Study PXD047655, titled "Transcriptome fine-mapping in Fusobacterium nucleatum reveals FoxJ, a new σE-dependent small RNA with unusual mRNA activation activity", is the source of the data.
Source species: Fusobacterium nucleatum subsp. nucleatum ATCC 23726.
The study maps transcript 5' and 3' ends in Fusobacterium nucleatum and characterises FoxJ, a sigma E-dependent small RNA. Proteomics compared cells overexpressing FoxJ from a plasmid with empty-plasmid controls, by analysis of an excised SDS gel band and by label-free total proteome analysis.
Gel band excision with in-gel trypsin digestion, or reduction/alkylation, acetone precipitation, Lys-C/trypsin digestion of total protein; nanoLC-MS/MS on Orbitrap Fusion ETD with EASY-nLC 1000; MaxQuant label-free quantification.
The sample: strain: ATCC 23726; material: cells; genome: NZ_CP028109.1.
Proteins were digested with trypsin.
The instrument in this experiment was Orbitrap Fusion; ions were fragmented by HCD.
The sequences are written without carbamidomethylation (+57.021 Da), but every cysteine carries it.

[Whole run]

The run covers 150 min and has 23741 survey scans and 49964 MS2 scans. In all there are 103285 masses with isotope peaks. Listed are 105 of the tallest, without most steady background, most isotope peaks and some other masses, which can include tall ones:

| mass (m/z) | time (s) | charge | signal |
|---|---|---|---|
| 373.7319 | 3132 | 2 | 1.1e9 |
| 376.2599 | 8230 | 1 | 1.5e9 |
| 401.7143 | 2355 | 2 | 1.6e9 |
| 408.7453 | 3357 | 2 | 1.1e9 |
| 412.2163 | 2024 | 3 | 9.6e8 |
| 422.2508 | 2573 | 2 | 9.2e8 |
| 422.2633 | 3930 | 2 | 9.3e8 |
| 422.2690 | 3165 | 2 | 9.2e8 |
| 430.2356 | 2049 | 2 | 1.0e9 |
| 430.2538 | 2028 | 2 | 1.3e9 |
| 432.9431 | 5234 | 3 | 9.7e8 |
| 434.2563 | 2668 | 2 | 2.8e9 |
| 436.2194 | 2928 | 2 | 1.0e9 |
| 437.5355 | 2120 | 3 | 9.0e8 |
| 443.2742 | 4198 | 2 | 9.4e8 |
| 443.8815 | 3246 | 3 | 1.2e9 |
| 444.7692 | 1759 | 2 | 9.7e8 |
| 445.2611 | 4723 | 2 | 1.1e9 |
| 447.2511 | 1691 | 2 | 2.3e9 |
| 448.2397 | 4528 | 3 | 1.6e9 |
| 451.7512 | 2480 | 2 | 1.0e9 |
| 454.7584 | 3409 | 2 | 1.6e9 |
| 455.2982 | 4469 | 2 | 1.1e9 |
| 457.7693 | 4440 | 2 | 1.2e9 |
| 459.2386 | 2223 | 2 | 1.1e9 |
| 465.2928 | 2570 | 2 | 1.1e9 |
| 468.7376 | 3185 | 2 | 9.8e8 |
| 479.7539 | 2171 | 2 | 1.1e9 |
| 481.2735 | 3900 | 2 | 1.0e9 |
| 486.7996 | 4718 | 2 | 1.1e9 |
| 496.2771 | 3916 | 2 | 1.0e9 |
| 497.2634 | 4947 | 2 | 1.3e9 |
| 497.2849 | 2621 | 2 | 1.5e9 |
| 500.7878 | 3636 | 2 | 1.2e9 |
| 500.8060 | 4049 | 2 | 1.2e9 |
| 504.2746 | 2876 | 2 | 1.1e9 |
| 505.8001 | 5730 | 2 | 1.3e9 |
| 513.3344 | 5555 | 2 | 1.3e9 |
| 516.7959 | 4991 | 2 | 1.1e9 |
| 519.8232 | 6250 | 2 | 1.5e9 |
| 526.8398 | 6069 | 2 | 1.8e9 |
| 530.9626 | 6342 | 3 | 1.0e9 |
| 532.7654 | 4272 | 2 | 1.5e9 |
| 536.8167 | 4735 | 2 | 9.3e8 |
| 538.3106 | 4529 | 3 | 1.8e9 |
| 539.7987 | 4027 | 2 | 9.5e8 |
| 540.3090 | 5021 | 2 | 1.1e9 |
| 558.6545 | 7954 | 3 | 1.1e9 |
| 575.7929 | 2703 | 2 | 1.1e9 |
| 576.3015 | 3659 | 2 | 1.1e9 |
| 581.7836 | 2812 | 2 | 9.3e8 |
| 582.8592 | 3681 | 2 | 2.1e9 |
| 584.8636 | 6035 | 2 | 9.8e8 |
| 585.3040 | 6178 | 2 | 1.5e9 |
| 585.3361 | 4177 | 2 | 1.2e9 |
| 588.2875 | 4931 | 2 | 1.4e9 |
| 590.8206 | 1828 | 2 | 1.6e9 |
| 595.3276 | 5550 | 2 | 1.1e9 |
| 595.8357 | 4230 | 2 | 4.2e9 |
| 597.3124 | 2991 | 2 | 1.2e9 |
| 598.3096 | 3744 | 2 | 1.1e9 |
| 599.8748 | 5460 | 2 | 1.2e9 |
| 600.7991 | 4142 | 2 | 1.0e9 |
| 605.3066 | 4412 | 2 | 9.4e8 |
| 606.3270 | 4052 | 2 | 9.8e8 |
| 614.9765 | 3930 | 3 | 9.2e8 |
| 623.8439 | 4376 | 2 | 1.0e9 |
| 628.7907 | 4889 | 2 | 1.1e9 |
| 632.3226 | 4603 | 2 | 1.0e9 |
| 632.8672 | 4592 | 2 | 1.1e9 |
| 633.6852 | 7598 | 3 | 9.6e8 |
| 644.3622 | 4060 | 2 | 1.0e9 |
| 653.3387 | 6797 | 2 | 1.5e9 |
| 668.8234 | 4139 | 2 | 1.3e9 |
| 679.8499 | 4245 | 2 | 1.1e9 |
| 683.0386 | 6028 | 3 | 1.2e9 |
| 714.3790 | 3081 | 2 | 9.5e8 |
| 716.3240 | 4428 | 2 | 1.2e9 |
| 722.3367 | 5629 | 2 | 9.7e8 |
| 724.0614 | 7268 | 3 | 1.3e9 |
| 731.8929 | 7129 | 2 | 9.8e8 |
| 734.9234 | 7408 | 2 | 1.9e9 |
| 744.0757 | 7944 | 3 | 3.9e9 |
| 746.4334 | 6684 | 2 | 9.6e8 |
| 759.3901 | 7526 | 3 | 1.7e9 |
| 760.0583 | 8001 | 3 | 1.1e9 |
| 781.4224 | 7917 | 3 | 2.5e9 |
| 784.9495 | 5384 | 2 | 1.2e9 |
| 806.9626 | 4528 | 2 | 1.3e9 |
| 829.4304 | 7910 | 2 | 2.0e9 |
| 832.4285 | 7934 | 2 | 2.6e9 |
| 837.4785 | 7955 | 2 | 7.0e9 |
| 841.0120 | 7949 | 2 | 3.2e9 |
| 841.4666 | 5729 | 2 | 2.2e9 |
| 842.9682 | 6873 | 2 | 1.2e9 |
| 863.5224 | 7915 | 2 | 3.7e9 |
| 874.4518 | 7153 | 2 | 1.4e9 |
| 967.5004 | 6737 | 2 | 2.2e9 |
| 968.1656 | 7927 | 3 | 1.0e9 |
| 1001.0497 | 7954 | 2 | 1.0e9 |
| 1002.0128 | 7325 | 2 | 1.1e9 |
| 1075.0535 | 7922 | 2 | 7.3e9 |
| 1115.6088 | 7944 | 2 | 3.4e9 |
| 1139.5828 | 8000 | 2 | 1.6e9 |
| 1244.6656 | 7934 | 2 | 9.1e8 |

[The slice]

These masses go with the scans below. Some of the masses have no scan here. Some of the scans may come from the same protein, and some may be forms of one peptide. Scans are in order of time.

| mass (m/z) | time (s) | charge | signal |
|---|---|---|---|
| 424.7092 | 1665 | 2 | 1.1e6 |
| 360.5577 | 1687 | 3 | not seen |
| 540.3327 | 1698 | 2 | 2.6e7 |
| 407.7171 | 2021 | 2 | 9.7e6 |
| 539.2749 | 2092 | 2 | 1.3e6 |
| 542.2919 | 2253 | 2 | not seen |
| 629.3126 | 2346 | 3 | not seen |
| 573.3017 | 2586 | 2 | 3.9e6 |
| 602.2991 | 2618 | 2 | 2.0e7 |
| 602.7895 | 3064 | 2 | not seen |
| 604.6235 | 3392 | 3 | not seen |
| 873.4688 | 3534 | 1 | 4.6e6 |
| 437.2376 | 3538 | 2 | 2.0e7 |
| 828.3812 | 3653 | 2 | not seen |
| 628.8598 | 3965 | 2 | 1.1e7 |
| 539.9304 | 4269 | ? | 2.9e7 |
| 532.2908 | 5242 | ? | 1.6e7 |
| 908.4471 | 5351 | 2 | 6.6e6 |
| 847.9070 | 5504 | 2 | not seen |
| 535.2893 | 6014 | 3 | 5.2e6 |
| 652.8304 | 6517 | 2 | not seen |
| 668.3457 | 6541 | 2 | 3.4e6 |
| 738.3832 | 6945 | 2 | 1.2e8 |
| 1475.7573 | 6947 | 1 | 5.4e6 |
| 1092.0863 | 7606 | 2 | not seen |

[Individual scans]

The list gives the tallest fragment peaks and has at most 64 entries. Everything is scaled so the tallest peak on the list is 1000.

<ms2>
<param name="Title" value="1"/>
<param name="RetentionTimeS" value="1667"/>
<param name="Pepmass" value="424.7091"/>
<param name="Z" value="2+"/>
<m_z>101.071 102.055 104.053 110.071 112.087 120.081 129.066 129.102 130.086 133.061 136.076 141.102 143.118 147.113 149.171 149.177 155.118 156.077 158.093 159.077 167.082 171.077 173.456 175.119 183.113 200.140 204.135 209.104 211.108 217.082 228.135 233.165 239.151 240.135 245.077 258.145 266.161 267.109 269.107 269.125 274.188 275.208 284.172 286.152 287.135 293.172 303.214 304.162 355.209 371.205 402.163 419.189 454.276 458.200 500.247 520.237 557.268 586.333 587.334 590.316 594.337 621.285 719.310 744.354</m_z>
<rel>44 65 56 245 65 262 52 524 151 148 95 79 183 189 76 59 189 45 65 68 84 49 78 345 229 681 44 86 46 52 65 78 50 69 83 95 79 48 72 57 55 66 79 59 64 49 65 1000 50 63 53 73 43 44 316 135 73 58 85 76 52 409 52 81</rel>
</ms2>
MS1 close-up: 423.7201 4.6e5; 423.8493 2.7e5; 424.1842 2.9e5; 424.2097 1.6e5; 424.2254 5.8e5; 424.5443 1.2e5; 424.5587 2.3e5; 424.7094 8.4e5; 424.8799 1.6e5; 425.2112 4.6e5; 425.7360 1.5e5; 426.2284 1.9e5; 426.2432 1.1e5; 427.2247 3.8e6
Proposed peptide: NLTTDER - 99%
From: Cobyric acid synthase (cobQ, D5RA19)
Marked peaks:
immonium E 102.055
immonium R-NH3 112.087
y1-NH3 158.093
y1 175.119
a2 200.140
b2-NH3 211.108
b2 228.135
y2-H2O 286.152
y2-NH3 287.135
y2 304.162
y3-NH3 402.163
y3 419.189
y4 520.237
y5 621.285

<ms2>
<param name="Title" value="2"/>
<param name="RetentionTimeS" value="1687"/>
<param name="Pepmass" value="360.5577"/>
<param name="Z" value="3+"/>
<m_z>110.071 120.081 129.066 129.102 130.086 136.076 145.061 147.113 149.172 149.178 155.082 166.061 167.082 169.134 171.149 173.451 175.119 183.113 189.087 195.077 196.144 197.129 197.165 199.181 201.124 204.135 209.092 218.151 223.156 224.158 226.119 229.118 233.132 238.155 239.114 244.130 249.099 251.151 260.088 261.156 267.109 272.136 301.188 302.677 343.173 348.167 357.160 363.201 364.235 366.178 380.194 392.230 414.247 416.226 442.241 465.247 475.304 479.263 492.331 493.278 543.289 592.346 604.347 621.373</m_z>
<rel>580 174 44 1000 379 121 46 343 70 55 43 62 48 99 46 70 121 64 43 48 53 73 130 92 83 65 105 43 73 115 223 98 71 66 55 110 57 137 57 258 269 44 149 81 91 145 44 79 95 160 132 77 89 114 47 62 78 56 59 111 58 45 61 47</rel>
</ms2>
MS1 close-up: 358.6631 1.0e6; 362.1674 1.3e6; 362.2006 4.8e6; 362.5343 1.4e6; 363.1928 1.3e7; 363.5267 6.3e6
Proposed peptide: KIIHEVVNK - 99%
From: R3H domain protein (HMPREF0397_1504, D5RE69)
Marked peaks:
immonium H 110.071
y1-H2O 129.102
y1-NH3 130.086
y1 147.113
b3-H2O^2 169.134
b4-NH3^2 238.155
y2-NH3 244.130
y2 261.156
b5-NH3^2 302.677
internal-HEV-H2O 348.167
y6^2 363.201
internal-IIH 364.235
internal-HEV 366.178
internal-IHE 380.194
internal-HEVV 465.247
b4-NH3 475.304
internal-IHEV 479.263
b4 492.331
internal-IIHE 493.278
b5-NH3 604.347
b5 621.373

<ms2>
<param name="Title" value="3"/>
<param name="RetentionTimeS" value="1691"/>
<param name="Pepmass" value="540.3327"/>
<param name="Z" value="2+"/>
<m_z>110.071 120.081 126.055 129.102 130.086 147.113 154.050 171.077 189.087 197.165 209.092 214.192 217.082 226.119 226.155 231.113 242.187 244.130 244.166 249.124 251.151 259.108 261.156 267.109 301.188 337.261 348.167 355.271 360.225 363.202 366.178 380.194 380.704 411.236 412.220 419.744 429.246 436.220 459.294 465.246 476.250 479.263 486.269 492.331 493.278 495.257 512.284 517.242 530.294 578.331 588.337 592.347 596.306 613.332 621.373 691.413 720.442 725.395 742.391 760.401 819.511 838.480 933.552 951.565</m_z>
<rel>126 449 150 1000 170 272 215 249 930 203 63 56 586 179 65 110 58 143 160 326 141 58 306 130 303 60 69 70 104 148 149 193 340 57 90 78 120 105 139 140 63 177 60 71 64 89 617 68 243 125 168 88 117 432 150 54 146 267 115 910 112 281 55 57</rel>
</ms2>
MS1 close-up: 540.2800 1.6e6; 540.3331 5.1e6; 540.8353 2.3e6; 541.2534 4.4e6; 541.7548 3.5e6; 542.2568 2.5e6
Same neutral mass as scan 2, in a different charge state and at about the same time. Shared peaks include that scan's b4, b5, y1, y2 and y6^2.
Proposed peptide: KIIHEVVNK - 99%
From: R3H domain protein (HMPREF0397_1504, D5RE69)
Marked peaks:
immonium H 110.071
y1-H2O 129.102
y1-NH3 130.086
y1 147.113
a2 214.192
b2 242.187
y2-NH3 244.130
y2 261.156
b3-H2O 337.261
internal-HEV-H2O 348.167
b3 355.271
y3 360.225
y6^2 363.202
internal-HEV 366.178
internal-IHE 380.194
y7^2 419.744
y4 459.294
internal-HEVV 465.246
internal-IHEV 479.263
b4 492.331
internal-IIHE 493.278
y5 588.337
b5 621.373
b6 720.442
y6 725.395
b7 819.511
y7 838.480
b8 933.552
y8 951.565

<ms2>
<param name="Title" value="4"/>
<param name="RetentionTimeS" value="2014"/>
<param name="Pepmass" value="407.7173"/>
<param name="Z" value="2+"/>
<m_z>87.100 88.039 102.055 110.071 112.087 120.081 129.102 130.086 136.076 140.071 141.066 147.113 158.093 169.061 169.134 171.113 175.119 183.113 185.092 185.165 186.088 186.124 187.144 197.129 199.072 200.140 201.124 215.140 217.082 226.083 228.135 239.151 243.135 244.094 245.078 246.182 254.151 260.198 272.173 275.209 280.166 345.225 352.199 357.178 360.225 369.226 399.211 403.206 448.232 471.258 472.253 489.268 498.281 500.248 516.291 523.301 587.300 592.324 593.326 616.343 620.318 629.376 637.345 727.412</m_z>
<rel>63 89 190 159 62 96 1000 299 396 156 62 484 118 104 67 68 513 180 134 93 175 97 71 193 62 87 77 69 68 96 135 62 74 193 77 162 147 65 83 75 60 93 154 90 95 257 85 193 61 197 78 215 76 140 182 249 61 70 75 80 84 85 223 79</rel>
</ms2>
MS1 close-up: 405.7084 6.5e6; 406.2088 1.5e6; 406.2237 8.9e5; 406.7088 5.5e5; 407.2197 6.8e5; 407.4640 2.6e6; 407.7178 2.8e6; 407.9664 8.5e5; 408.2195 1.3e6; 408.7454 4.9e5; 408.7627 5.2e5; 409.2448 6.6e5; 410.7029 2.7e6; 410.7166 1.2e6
Proposed peptide: LNAM[+15.9949]PPR - 98%
From: R3H domain protein (HMPREF0397_1504, D5RE69)
Marked peaks:
immonium R-NH3 112.087
y1-NH3 158.093
y1 175.119
a2 200.140
b2 228.135
y2 272.173
y3-NH3 352.199
y3 369.226
y5-CH4SO 523.301
y5 587.300
y6-CH4SO 637.345
Further peaks fit a co-eluting peptide: RAGYTAVVSHR (3+), giving y3 399.211, b4 448.232, y4 498.281, b6 620.318

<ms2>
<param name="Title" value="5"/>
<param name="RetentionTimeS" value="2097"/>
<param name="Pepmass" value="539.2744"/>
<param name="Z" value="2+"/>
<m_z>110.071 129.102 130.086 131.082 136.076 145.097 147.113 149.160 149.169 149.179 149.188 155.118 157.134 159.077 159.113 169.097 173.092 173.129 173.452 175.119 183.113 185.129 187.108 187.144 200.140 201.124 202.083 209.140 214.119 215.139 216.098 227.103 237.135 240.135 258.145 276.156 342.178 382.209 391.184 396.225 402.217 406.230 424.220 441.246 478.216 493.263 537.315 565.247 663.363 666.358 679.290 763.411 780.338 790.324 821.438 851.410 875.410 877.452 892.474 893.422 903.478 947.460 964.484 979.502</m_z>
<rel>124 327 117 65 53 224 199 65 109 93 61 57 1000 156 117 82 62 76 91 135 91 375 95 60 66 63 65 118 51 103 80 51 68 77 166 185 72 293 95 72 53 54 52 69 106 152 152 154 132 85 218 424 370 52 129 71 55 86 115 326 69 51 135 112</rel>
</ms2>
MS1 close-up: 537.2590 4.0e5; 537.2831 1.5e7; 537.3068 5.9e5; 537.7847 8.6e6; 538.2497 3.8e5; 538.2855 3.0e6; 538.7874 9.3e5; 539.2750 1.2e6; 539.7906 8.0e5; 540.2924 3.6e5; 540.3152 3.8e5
Proposed peptide: AILTNSSDEK - 99%
From: DNA-directed DNA polymerase (dnaE, D5RAV6)
Marked peaks:
y1-H2O 129.102
y1-NH3 130.086
y1 147.113
a2 157.134
b2 185.129
y2-H2O 258.145
y2 276.156
y3 391.184
y4 478.216
y5 565.247
y6 679.290
y7 780.338
y8-H2O 875.410
y8 893.422
Further peaks fit a co-eluting peptide: ISNPEAYKR (2+), giving y1 175.119, b2 201.124, y4 537.315, y5 666.358, y6 763.411, y7 877.452, y8 964.484

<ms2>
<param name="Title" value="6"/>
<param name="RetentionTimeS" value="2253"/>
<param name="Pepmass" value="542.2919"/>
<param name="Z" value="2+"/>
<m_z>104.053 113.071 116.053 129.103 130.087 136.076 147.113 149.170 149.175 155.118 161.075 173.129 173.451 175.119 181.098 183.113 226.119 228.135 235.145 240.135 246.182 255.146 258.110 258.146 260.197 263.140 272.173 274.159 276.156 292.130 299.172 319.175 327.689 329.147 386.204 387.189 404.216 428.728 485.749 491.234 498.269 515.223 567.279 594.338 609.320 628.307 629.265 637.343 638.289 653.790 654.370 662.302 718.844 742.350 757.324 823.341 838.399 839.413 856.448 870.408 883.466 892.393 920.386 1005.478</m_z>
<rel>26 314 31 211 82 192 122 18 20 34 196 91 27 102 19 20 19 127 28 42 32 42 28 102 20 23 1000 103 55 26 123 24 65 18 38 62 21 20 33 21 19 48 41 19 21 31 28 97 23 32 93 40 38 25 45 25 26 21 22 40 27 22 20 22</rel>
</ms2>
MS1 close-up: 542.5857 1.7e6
Against scan 4, the neutral mass is about 269.15 Da heavier. Shared peaks include that scan's b2 and y1. Moved by the same mass: scan 4's y5 to 856.448 (y7 here).
Proposed peptide: LNAMPPRER - 98%
From: R3H domain protein (HMPREF0397_1504, D5RE69)
Marked peaks:
immonium M 104.053
y1 175.119
b2 228.135
b3 299.172
y5-NH3^2 319.175
y5^2 327.689
y7^2 428.728
y8^2 485.749
y5-NH3 637.343
y5 654.370
y7 856.448

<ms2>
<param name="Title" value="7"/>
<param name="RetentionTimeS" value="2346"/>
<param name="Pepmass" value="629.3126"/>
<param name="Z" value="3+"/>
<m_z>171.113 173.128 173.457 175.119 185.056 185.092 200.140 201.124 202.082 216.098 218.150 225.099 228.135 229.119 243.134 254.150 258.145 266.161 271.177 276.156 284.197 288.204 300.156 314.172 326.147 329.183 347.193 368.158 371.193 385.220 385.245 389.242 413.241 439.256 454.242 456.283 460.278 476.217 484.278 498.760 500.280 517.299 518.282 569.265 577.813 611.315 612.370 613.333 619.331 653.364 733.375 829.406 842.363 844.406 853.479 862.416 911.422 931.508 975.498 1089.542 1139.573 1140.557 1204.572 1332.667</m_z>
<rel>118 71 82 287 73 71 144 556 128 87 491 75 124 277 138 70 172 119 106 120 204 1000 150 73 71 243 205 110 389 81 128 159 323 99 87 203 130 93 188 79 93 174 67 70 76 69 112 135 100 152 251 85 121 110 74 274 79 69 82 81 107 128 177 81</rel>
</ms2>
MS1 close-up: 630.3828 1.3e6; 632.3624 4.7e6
Proposed peptide: VETSHKN[+0.9840]NIENTELEK - 90%; VETSHKNN[+0.9840]IENTELEK - 10%
The fragments leave the site open.
From: R3H domain protein (HMPREF0397_1504, D5RE69)
Marked peaks, assuming the first:
a2 201.124
b2 229.119
y2-H2O 258.145
y2 276.156
internal-TSH 326.147
y3 389.242
internal-TSHK 454.242
y4 518.282
y5 619.331
y6 733.375
y14^2 829.406
y7-H2O 844.406
y7 862.416
b8 911.422
y8 975.498
y9 1089.542
y10 1204.572
y11 1332.667

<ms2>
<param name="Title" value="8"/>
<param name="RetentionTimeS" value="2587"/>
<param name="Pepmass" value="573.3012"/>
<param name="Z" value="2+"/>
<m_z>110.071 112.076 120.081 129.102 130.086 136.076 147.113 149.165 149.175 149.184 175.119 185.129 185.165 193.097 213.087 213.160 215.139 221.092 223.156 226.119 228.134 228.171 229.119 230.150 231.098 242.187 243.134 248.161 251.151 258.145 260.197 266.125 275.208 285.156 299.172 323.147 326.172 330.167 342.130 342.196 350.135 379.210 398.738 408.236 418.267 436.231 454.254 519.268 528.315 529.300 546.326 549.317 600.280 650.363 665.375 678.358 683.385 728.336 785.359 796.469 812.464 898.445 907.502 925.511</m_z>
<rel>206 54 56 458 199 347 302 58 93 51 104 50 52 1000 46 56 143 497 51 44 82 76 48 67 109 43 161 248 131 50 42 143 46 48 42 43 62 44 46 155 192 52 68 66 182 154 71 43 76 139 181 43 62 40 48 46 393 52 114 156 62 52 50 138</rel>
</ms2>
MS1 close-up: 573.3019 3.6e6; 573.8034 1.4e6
Proposed peptide: GYEIHQGITK - 99%
From: Cobyric acid synthase (cobQ, D5RA19)
Marked peaks:
immonium H 110.071
y1-H2O 129.102
y1-NH3 130.086
immonium Y 136.076
y1 147.113
a2 193.097
internal-IT 215.139
b2 221.092
internal-IH-CO 223.156
y2-H2O 230.150
internal-EI 243.134
y2 248.161
internal-IH 251.151
internal-HQ 266.125
internal-QGI 299.172
internal-HQG 323.147
y6^2 342.196
b3 350.135
internal-IHQ 379.210
y7^2 398.738
y4 418.267
internal-IHQG 436.231
y8-H2O^2 454.254
y5-H2O 528.315
y5-NH3 529.300
y5 546.326
b5 600.280
y6-H2O 665.375
y6 683.385
b6 728.336
b7 785.359
y7 796.469
b8 898.445
y8-H2O 907.502
y8 925.511

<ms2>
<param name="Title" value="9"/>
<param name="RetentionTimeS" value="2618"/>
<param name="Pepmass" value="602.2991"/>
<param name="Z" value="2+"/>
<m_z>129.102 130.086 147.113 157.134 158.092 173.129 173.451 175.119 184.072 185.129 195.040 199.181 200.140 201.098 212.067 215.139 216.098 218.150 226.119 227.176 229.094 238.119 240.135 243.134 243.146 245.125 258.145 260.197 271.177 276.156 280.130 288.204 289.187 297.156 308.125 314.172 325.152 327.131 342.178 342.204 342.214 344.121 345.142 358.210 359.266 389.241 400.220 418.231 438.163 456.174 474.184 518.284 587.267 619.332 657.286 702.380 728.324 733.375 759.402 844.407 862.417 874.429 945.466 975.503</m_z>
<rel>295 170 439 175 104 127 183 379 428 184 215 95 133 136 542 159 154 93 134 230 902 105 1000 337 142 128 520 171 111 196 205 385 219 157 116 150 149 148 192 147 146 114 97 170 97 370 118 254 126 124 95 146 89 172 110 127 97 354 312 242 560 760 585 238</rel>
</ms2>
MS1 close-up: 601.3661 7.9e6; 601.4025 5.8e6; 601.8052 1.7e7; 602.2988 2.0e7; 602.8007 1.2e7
Against scan 7, the neutral mass is about 682.33 Da lighter. The peaks in common include that scan's y2, y3, y4, y5, y6, y7 and y8. Moved by the same mass: that scan's b8 to 229.094 (b2 here).
Proposed peptide: NNIENTELEK - 99%
From: R3H domain protein (HMPREF0397_1504, D5RE69)
Marked peaks:
y1-H2O 129.102
y1-NH3 130.086
y1 147.113
a2 201.098
b2-NH3 212.067
b2 229.094
y2-H2O 258.145
y2 276.156
b3-NH3 325.152
internal-ENT-H2O 327.131
b3 342.178
internal-ENT 345.142
y3 389.241
internal-ENTE 474.184
y4 518.284
y5 619.332
y6 733.375
y7-H2O 844.407
y7 862.417
y8 975.503

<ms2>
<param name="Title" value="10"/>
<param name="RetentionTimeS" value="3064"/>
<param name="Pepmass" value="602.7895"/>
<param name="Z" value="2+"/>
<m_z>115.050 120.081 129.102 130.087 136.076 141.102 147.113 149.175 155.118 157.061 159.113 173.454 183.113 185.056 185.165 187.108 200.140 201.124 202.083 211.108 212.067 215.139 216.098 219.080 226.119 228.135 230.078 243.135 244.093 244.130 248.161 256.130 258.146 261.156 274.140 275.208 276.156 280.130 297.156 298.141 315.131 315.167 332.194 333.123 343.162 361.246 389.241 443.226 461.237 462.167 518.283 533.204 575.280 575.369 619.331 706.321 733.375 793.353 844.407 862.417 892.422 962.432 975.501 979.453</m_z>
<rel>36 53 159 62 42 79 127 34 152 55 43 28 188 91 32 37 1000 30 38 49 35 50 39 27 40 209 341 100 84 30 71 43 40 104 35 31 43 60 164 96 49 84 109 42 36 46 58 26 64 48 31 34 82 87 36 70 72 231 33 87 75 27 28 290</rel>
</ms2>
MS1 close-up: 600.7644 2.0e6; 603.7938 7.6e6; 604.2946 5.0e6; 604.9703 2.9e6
Compared with scan 9, this peptide measures about 0.98 Da heavier. Shared peaks include scan 9's y1, y2, y3, y4, y5, y6, y7 and y8. Moved by the same mass: scan 9's b2 to 230.078, b3 to 343.162.
Proposed peptide: NN[+0.9840]IENTELEK - 70%; N[+0.9840]NIENTELEK - 30%
The fragments leave the site open.
From: R3H domain protein (HMPREF0397_1504, D5RE69)
Marked peaks, assuming the first:
y1-H2O 129.102
y1-NH3 130.087
y1 147.113
a2 202.083
b2-H2O 212.067
b2 230.078
y2-H2O 258.146
y2 276.156
a3 315.167
b3 343.162
y3 389.241
y4 518.283
y5 619.331
y6 733.375
y7-H2O 844.407
y7 862.417
y8 975.501

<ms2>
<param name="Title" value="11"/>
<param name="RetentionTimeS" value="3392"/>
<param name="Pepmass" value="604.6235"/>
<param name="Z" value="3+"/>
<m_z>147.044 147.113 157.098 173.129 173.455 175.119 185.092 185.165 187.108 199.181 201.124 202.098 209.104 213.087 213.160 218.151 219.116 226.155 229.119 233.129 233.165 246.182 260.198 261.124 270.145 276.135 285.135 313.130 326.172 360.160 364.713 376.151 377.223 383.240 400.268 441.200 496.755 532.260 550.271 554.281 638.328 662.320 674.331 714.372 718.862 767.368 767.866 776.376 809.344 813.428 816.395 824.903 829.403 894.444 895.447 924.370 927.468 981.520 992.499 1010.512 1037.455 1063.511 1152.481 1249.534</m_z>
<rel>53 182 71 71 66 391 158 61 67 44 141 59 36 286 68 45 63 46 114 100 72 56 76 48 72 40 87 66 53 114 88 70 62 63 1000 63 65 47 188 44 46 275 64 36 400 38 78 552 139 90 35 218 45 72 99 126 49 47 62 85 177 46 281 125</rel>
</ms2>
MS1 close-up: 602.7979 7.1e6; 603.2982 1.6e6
Proposed peptide: YPDLDTYSEGRDPKR - 99%
From: R3H domain protein (HMPREF0397_1504, D5RE69)
Marked peaks:
y1 175.119
internal-PD-CO 185.092
internal-DL-CO 201.124
internal-PD 213.087
internal-PK 226.155
internal-DL 229.119
a2 233.129
b2 261.124
internal-PDL 326.172
y6^2 364.713
b3 376.151
y3-NH3 383.240
y3 400.268
internal-PDLD 441.200
y14^3 550.271
y9^2 554.281
y11^2 662.320
y12^2 718.862
y13-H2O^2 767.368
y13-NH3^2 767.866
y13^2 776.376
y14-NH3^2 816.395
y14^2 824.903
y8-NH3 927.468

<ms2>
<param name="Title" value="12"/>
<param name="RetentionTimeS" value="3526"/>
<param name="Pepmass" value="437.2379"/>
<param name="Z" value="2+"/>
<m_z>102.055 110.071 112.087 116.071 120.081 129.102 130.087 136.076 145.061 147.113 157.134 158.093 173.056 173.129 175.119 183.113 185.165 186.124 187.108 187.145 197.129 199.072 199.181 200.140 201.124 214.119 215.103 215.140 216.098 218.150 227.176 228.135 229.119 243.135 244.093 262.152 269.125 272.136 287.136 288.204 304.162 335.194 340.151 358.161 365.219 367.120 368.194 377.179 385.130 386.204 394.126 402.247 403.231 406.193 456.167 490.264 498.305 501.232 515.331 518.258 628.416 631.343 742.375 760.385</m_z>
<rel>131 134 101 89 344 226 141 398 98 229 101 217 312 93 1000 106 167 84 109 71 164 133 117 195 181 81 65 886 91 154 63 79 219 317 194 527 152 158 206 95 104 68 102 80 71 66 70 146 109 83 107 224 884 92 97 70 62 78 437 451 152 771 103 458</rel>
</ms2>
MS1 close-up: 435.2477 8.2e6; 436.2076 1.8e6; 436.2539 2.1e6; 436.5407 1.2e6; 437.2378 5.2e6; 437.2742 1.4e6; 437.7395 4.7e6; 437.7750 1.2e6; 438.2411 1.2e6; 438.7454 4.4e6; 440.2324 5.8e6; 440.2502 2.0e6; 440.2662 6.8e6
Proposed peptide: IEIDVER - 98%
From: R3H domain protein (HMPREF0397_1504, D5RE69)
Marked peaks:
immonium E 102.055
immonium R-NH3 112.087
y1-NH3 158.093
y1 175.119
internal-DV-CO 187.108
internal-ID-CO 201.124
internal-DV 215.103
a2 215.140
internal-ID 229.119
b2 243.135
y2-NH3 287.136
y2 304.162
internal-EID-H2O 340.151
internal-EID 358.161
y3-NH3 386.204
y3 403.231
y4-NH3 501.232
y4 518.258
y5 631.343
y6-H2O 742.375
y6 760.385
Further peaks fit a co-eluting peptide: CSHAFNVLDSR (3+), giving y2 262.152, y3 377.179, b3 385.130, b4 456.167, y4 490.264

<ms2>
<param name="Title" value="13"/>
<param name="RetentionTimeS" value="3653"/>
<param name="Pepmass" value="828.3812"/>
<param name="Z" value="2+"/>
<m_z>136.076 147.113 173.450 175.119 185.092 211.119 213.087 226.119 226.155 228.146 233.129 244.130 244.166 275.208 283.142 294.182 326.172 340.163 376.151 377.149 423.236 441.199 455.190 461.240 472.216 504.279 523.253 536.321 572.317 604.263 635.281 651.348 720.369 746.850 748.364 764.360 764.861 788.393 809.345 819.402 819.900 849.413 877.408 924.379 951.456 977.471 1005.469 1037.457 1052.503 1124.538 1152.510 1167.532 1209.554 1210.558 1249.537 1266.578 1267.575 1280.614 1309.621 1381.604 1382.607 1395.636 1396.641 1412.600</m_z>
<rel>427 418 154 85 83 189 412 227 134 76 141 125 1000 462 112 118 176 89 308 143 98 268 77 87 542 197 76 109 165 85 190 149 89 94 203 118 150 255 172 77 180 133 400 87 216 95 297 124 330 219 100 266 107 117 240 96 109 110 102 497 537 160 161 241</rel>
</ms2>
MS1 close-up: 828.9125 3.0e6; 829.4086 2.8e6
Relative to scan 11, this peptide measures about 156.10 Da lighter. Shared peaks include that scan's b3. Moved by the same mass, divided by the ion's charge: scan 11's y3 to 244.166 (y2 here), y14^2 to 746.850 (y13^2 here).
Proposed peptide: YPDLDTYSEGRDPK - 99%
From: R3H domain protein (HMPREF0397_1504, D5RE69)
Marked peaks:
immonium Y 136.076
y1 147.113
y2-H2O 226.155
a2 233.129
y2 244.166
internal-PDL 326.172
b3 376.151
internal-PDLD 441.199
y5 572.317
b5 604.263
y13^2 746.850
y7 788.393
y8 951.456
y9 1052.503
y10 1167.532
y11 1280.614
y12 1395.636
y12 13C 1396.641
b12 1412.600
Further peaks fit a co-eluting peptide: AREDYLEQFGGDKK (2+), giving b2 228.146, y2 275.208, b4 472.216, y5 504.279, b5 635.281, y6 651.348, b6 748.364, b7 877.408, b8 1005.469, b10 1209.554, b11 1266.578, b12 1381.604

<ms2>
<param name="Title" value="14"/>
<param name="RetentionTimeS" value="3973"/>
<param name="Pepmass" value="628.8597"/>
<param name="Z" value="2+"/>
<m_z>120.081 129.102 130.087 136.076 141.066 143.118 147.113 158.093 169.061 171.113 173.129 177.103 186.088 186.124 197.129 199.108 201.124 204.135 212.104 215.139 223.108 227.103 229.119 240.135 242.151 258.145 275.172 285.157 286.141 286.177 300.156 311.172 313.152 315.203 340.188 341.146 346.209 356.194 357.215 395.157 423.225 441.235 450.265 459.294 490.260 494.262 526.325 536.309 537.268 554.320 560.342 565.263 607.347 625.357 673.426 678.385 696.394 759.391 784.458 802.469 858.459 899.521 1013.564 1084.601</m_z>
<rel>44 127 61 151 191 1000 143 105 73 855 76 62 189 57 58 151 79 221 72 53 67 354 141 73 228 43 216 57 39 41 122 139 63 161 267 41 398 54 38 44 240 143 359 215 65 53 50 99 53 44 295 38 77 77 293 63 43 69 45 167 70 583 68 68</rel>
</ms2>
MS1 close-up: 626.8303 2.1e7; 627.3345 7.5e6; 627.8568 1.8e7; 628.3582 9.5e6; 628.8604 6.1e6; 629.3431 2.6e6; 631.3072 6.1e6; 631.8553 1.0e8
Proposed peptide: no reliable match
Part of the spectrum fits: AVANPELTIAAGK (2+), giving y1 147.113, b2 171.113, y2 204.135, b3 242.151, y3 275.172, y4 346.209, b4 356.194, y5 459.294, y6 560.342, y7 673.426, y8 802.469, y9 899.521, y10 1013.564, y11 1084.601

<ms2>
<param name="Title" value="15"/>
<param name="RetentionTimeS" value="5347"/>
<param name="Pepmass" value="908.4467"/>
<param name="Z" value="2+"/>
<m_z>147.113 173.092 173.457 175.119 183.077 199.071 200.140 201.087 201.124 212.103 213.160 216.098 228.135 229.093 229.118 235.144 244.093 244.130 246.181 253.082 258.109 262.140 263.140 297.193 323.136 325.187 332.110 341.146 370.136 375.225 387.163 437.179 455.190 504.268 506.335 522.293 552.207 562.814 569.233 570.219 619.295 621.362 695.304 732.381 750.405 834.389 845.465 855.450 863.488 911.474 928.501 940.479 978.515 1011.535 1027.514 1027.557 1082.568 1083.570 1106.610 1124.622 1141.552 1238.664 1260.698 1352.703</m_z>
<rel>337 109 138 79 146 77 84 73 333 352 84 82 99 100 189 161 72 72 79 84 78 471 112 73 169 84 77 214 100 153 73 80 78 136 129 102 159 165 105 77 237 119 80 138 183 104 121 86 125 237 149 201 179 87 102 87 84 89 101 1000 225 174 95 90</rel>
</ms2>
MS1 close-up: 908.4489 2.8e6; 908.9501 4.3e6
Proposed peptide: VYSPN[+0.9840]INSPSAYFEVK - 75%; VYSPNINSPSAYFEVK as its M+1 isotope - 15%
A deamidated peptide is hard to tell from a heavier isotope of the unmodified one.
From: DNA-directed DNA polymerase (dnaE, D5RAV6)
Marked peaks, assuming the first:
y1 147.113
a2 235.144
y2 246.181
b2 263.140
y3 375.225
y4 522.293
y8 940.479
y9 1027.514
y10 1141.552

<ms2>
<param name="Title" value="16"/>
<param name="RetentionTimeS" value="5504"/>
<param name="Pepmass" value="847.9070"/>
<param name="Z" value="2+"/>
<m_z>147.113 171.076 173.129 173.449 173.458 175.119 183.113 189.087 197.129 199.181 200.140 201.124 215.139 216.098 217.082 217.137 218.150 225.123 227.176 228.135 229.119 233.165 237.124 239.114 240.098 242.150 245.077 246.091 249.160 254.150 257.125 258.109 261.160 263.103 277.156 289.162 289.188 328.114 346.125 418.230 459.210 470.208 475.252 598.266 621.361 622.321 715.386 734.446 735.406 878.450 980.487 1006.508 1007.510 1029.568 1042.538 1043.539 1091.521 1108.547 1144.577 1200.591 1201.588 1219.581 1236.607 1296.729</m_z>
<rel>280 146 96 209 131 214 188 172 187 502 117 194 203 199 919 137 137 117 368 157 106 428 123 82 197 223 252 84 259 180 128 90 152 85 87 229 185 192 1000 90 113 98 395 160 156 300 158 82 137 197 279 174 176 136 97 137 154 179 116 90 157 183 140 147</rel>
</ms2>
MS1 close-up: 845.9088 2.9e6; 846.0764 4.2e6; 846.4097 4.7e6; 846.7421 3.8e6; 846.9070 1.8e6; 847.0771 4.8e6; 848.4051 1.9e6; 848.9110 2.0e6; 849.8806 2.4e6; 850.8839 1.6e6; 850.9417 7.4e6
Proposed peptide: TDEIQQMNLFGEAAK - 99%
From: DNA-directed DNA polymerase (dnaE, D5RAV6)
Marked peaks:
y1 147.113
a2 189.087
y2-H2O 200.140
y2-NH3 201.124
b2 217.082
y2 218.150
internal-GEA-H2O 240.098
internal-GEA 258.109
y3 289.188
b3-H2O 328.114
b3 346.125
y4 418.230
b4 459.210
y5 475.252
y6 622.321
y7 735.406
y9 980.487
y10-NH3 1091.521
y10 1108.547
y11-NH3 1219.581
y11 1236.607

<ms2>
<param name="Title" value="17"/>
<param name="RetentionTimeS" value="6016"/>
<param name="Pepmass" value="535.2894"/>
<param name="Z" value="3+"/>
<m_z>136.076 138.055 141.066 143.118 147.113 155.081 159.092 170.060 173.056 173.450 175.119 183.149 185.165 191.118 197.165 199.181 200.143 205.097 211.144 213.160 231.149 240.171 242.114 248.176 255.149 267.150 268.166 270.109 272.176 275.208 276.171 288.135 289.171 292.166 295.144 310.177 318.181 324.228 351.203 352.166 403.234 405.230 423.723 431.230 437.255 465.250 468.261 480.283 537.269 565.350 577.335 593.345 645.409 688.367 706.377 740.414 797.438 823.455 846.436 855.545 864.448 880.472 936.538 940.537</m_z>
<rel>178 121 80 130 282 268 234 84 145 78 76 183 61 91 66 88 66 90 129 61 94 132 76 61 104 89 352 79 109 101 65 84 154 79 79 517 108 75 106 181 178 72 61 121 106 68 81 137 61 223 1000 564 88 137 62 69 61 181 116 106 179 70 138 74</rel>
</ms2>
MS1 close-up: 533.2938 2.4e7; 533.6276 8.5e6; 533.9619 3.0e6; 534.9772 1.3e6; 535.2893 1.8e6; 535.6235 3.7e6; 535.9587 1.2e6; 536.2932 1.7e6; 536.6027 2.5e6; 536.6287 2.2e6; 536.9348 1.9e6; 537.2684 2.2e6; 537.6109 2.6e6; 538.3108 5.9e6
Proposed peptide: KFFGLFGTEPGIYK - 99%
From: R3H domain protein (HMPREF0397_1504, D5RE69)
Marked peaks:
immonium Y 136.076
y1 147.113
internal-PG 155.081
internal-FG 205.097
a2 248.176
internal-FF-CO 267.150
internal-PGI 268.166
b2 276.171
y5^2 289.171
y2-H2O 292.166
internal-FF 295.144
y2 310.177
internal-FGL 318.181
internal-FFG 352.166
b3-H2O 405.230
y8-H2O^2 423.723
internal-PGIY 431.230
internal-FFGL 465.250
y4 480.283
a5 565.350
y5 577.335
b5 593.345
y6-H2O 688.367
y6 706.377
b6 740.414
b7 797.438
y8-H2O 846.436
y8 864.448
b8-H2O 880.472

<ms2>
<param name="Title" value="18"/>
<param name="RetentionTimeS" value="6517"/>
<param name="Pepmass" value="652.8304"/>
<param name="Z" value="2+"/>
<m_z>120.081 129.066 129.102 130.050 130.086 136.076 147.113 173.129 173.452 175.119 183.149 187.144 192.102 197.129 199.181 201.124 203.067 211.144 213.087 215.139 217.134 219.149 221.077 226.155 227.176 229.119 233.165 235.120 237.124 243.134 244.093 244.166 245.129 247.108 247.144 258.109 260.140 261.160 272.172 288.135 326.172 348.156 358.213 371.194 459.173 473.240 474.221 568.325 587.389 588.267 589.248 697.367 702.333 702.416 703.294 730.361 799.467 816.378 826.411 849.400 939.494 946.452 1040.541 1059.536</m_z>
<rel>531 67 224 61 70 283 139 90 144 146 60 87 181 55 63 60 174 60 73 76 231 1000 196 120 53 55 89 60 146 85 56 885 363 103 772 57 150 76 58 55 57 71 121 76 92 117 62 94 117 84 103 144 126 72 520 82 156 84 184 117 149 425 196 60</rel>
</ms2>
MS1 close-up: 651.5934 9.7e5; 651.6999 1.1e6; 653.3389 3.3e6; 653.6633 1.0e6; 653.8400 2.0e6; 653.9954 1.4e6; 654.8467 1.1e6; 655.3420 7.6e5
Proposed peptide: YTTLEEFVFR - 99%
From: DNA-directed DNA polymerase (dnaE, D5RAV6)
Marked peaks:
immonium F 120.081
immonium Y 136.076
y1 175.119
a2 237.124
b2-H2O 247.108
b3-H2O 348.156
y4 568.325
y5 697.367
y6 826.411
y7 939.494
y8 1040.541
Further peaks fit a co-eluting peptide: VFLPFIDDDPK (2+), giving y1 147.113, y2 244.166, b2 247.144, y4 474.221, y5 589.248, y6 702.333, y7 849.400, y8 946.452, y9 1059.536

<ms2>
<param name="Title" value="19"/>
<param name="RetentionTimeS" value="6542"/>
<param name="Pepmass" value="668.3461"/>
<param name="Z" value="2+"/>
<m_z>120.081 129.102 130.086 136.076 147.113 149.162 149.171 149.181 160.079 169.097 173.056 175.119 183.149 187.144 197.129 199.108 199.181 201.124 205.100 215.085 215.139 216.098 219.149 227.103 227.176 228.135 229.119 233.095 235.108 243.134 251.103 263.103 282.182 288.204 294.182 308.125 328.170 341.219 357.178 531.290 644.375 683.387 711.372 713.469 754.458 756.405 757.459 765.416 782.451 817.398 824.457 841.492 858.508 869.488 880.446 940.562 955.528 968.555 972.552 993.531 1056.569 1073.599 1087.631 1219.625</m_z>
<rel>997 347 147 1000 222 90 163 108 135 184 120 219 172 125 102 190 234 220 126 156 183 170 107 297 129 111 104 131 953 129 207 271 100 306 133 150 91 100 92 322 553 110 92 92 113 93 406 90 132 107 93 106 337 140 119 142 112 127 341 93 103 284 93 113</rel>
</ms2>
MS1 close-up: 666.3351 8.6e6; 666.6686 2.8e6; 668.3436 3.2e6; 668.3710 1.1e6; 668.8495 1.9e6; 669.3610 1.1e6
Proposed peptide: DFTNTLLNEIR - 99%
From: Cobyric acid synthase (cobQ, D5RA19)
Marked peaks:
immonium F 120.081
y1 175.119
internal-TL-CO 187.144
internal-TL-H2O 197.129
internal-LL-CO 199.181
internal-TL 215.139
internal-TN 216.098
internal-LL 227.176
internal-LN 228.135
a2 235.108
internal-EI 243.134
b2 263.103
y2 288.204
internal-LLN 341.219
internal-LNE 357.178
y4 531.290
y5 644.375
y6 757.459
y7 858.508
y8-NH3 955.528
y8 972.552
y9-NH3 1056.569
y9 1073.599

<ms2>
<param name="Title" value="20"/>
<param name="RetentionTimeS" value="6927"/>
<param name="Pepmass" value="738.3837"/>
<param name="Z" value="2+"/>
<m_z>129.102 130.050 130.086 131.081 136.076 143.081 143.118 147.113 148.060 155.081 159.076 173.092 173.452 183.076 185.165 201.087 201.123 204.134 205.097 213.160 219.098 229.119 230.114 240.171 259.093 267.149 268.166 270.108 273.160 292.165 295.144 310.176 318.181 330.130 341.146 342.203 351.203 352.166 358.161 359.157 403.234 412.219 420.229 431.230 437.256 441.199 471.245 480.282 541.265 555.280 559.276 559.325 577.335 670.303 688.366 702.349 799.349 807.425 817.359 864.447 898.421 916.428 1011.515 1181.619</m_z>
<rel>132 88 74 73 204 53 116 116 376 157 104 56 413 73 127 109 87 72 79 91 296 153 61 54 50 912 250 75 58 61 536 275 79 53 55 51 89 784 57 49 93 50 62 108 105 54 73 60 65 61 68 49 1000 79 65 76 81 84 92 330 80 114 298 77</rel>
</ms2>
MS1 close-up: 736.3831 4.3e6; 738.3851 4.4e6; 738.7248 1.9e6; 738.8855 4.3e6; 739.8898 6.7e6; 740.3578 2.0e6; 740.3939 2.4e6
Compared with scan 17, this peptide measures about 128.09 Da lighter. Recurring here: scan 17's y1, y2, y4, y5 and y8.
Proposed peptide: FFGLFGTEPGIYK - 99%
From: R3H domain protein (HMPREF0397_1504, D5RE69)
Marked peaks:
y1-H2O 129.102
y1-NH3 130.086
immonium Y 136.076
y1 147.113
internal-PG 155.081
internal-FG 205.097
a2 267.149
internal-PGI 268.166
y2-H2O 292.165
b2 295.144
y2 310.176
internal-FGL 318.181
b3 352.166
internal-PGIY 431.230
y4 480.282
y5 577.335
y6-H2O 688.366
y7 807.425
y8 864.447
y9 1011.515
y11 1181.619
Further peaks fit a co-eluting peptide: SAAESIEEVIVEAE (2+), giving y1 148.060, b2 159.076, y2 219.098, b3 230.114, b4 359.157, b6 559.276, b8 817.359, b9 916.428

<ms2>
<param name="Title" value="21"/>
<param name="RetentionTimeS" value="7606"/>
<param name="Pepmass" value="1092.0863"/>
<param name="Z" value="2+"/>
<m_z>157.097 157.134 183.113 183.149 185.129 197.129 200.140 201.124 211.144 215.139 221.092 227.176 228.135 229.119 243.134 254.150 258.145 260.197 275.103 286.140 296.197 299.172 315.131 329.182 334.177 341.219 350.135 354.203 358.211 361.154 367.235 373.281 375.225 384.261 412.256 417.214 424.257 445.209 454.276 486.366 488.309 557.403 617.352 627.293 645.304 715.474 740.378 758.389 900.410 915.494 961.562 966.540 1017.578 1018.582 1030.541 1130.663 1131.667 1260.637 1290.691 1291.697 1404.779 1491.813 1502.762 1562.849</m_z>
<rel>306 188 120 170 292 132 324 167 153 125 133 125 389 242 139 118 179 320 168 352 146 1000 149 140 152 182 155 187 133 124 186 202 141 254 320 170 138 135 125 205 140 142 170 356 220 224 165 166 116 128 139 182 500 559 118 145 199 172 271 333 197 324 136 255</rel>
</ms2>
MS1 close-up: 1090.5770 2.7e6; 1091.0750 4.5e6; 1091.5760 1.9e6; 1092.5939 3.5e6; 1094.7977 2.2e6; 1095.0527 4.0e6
Proposed peptide: ALNILGVELTENEAVEIVEK - 90%
From: R3H domain protein (HMPREF0397_1504, D5RE69)
Marked peaks:
a2 157.134
b2 185.129
y2-H2O 258.145
b3 299.172
internal-NEA 315.131
internal-LNI 341.219
y3 375.225
a4 384.261
b4 412.256
y4 488.309
y5 617.352
y9 1030.541
y11 1260.637
y13 1502.762
Further peaks fit a co-eluting peptide: GVEYGLASLCIGGGMGTALILK (2+), giving b2 157.097, y2 260.197, b3 286.140, y3 373.281, y4 486.366, y5 557.403, y7 715.474, y11 1017.578, y12 1130.663, y13 1290.691

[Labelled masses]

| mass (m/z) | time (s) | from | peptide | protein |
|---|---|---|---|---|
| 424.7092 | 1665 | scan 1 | NLTTDER | cobQ |
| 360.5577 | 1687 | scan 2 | KIIHEVVNK | R3H domain protein (D5RE69) |
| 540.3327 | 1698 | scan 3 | KIIHEVVNK | R3H domain protein (D5RE69) |
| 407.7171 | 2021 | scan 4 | LNAM[+15.9949]PPR | R3H domain protein (D5RE69) |
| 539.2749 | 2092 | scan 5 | AILTNSSDEK | dnaE |
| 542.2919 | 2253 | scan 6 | LNAMPPRER | R3H domain protein (D5RE69) |
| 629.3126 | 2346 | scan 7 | VETSHKN[+0.9840]NIENTELEK (site uncertain) | R3H domain protein (D5RE69) |
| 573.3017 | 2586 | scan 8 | GYEIHQGITK | cobQ |
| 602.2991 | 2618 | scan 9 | NNIENTELEK | R3H domain protein (D5RE69) |
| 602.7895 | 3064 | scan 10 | NN[+0.9840]IENTELEK (site uncertain) | R3H domain protein (D5RE69) |
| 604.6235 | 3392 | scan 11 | YPDLDTYSEGRDPKR | R3H domain protein (D5RE69) |
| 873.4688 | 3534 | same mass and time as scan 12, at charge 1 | IEIDVER | R3H domain protein (D5RE69) |
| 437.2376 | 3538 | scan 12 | IEIDVER | R3H domain protein (D5RE69) |
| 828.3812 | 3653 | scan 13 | YPDLDTYSEGRDPK | R3H domain protein (D5RE69) |
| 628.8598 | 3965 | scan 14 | not assigned | - |
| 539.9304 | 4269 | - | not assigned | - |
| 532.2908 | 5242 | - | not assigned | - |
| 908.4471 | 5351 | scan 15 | VYSPN[+0.9840]INSPSAYFEVK (uncertain) | dnaE |
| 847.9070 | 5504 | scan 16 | TDEIQQMNLFGEAAK | dnaE |
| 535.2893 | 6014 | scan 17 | KFFGLFGTEPGIYK | R3H domain protein (D5RE69) |
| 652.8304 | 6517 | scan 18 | YTTLEEFVFR | dnaE |
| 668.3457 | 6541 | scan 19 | DFTNTLLNEIR | cobQ |
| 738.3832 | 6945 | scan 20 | FFGLFGTEPGIYK | R3H domain protein (D5RE69) |
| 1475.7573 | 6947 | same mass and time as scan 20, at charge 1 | FFGLFGTEPGIYK | R3H domain protein (D5RE69) |
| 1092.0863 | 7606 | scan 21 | ALNILGVELTENEAVEIVEK | R3H domain protein (D5RE69) |

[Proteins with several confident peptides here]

- Scans 1, 8 and 19: 3 peptides of Cobyric acid synthase (cobQ, D5RA19). These scans cover residues 399-408, 413-419 and 441-451 of its 496 residues.
- Scans 2, 3, 4, 6, 7, 9, 10, 11, 12, 13, 17, 20 and 21: 11 peptides of R3H domain protein (HMPREF0397_1504, D5RE69). These scans cover residues 21-40, 46-59, 91-106, 171-177 and 206-238 of its 247 residues.
- Scans 5, 15, 16 and 18: 4 peptides of DNA-directed DNA polymerase (dnaE, D5RAV6). These scans cover residues 139-148, 793-808, 840-849 and 896-910 of its 1133 residues.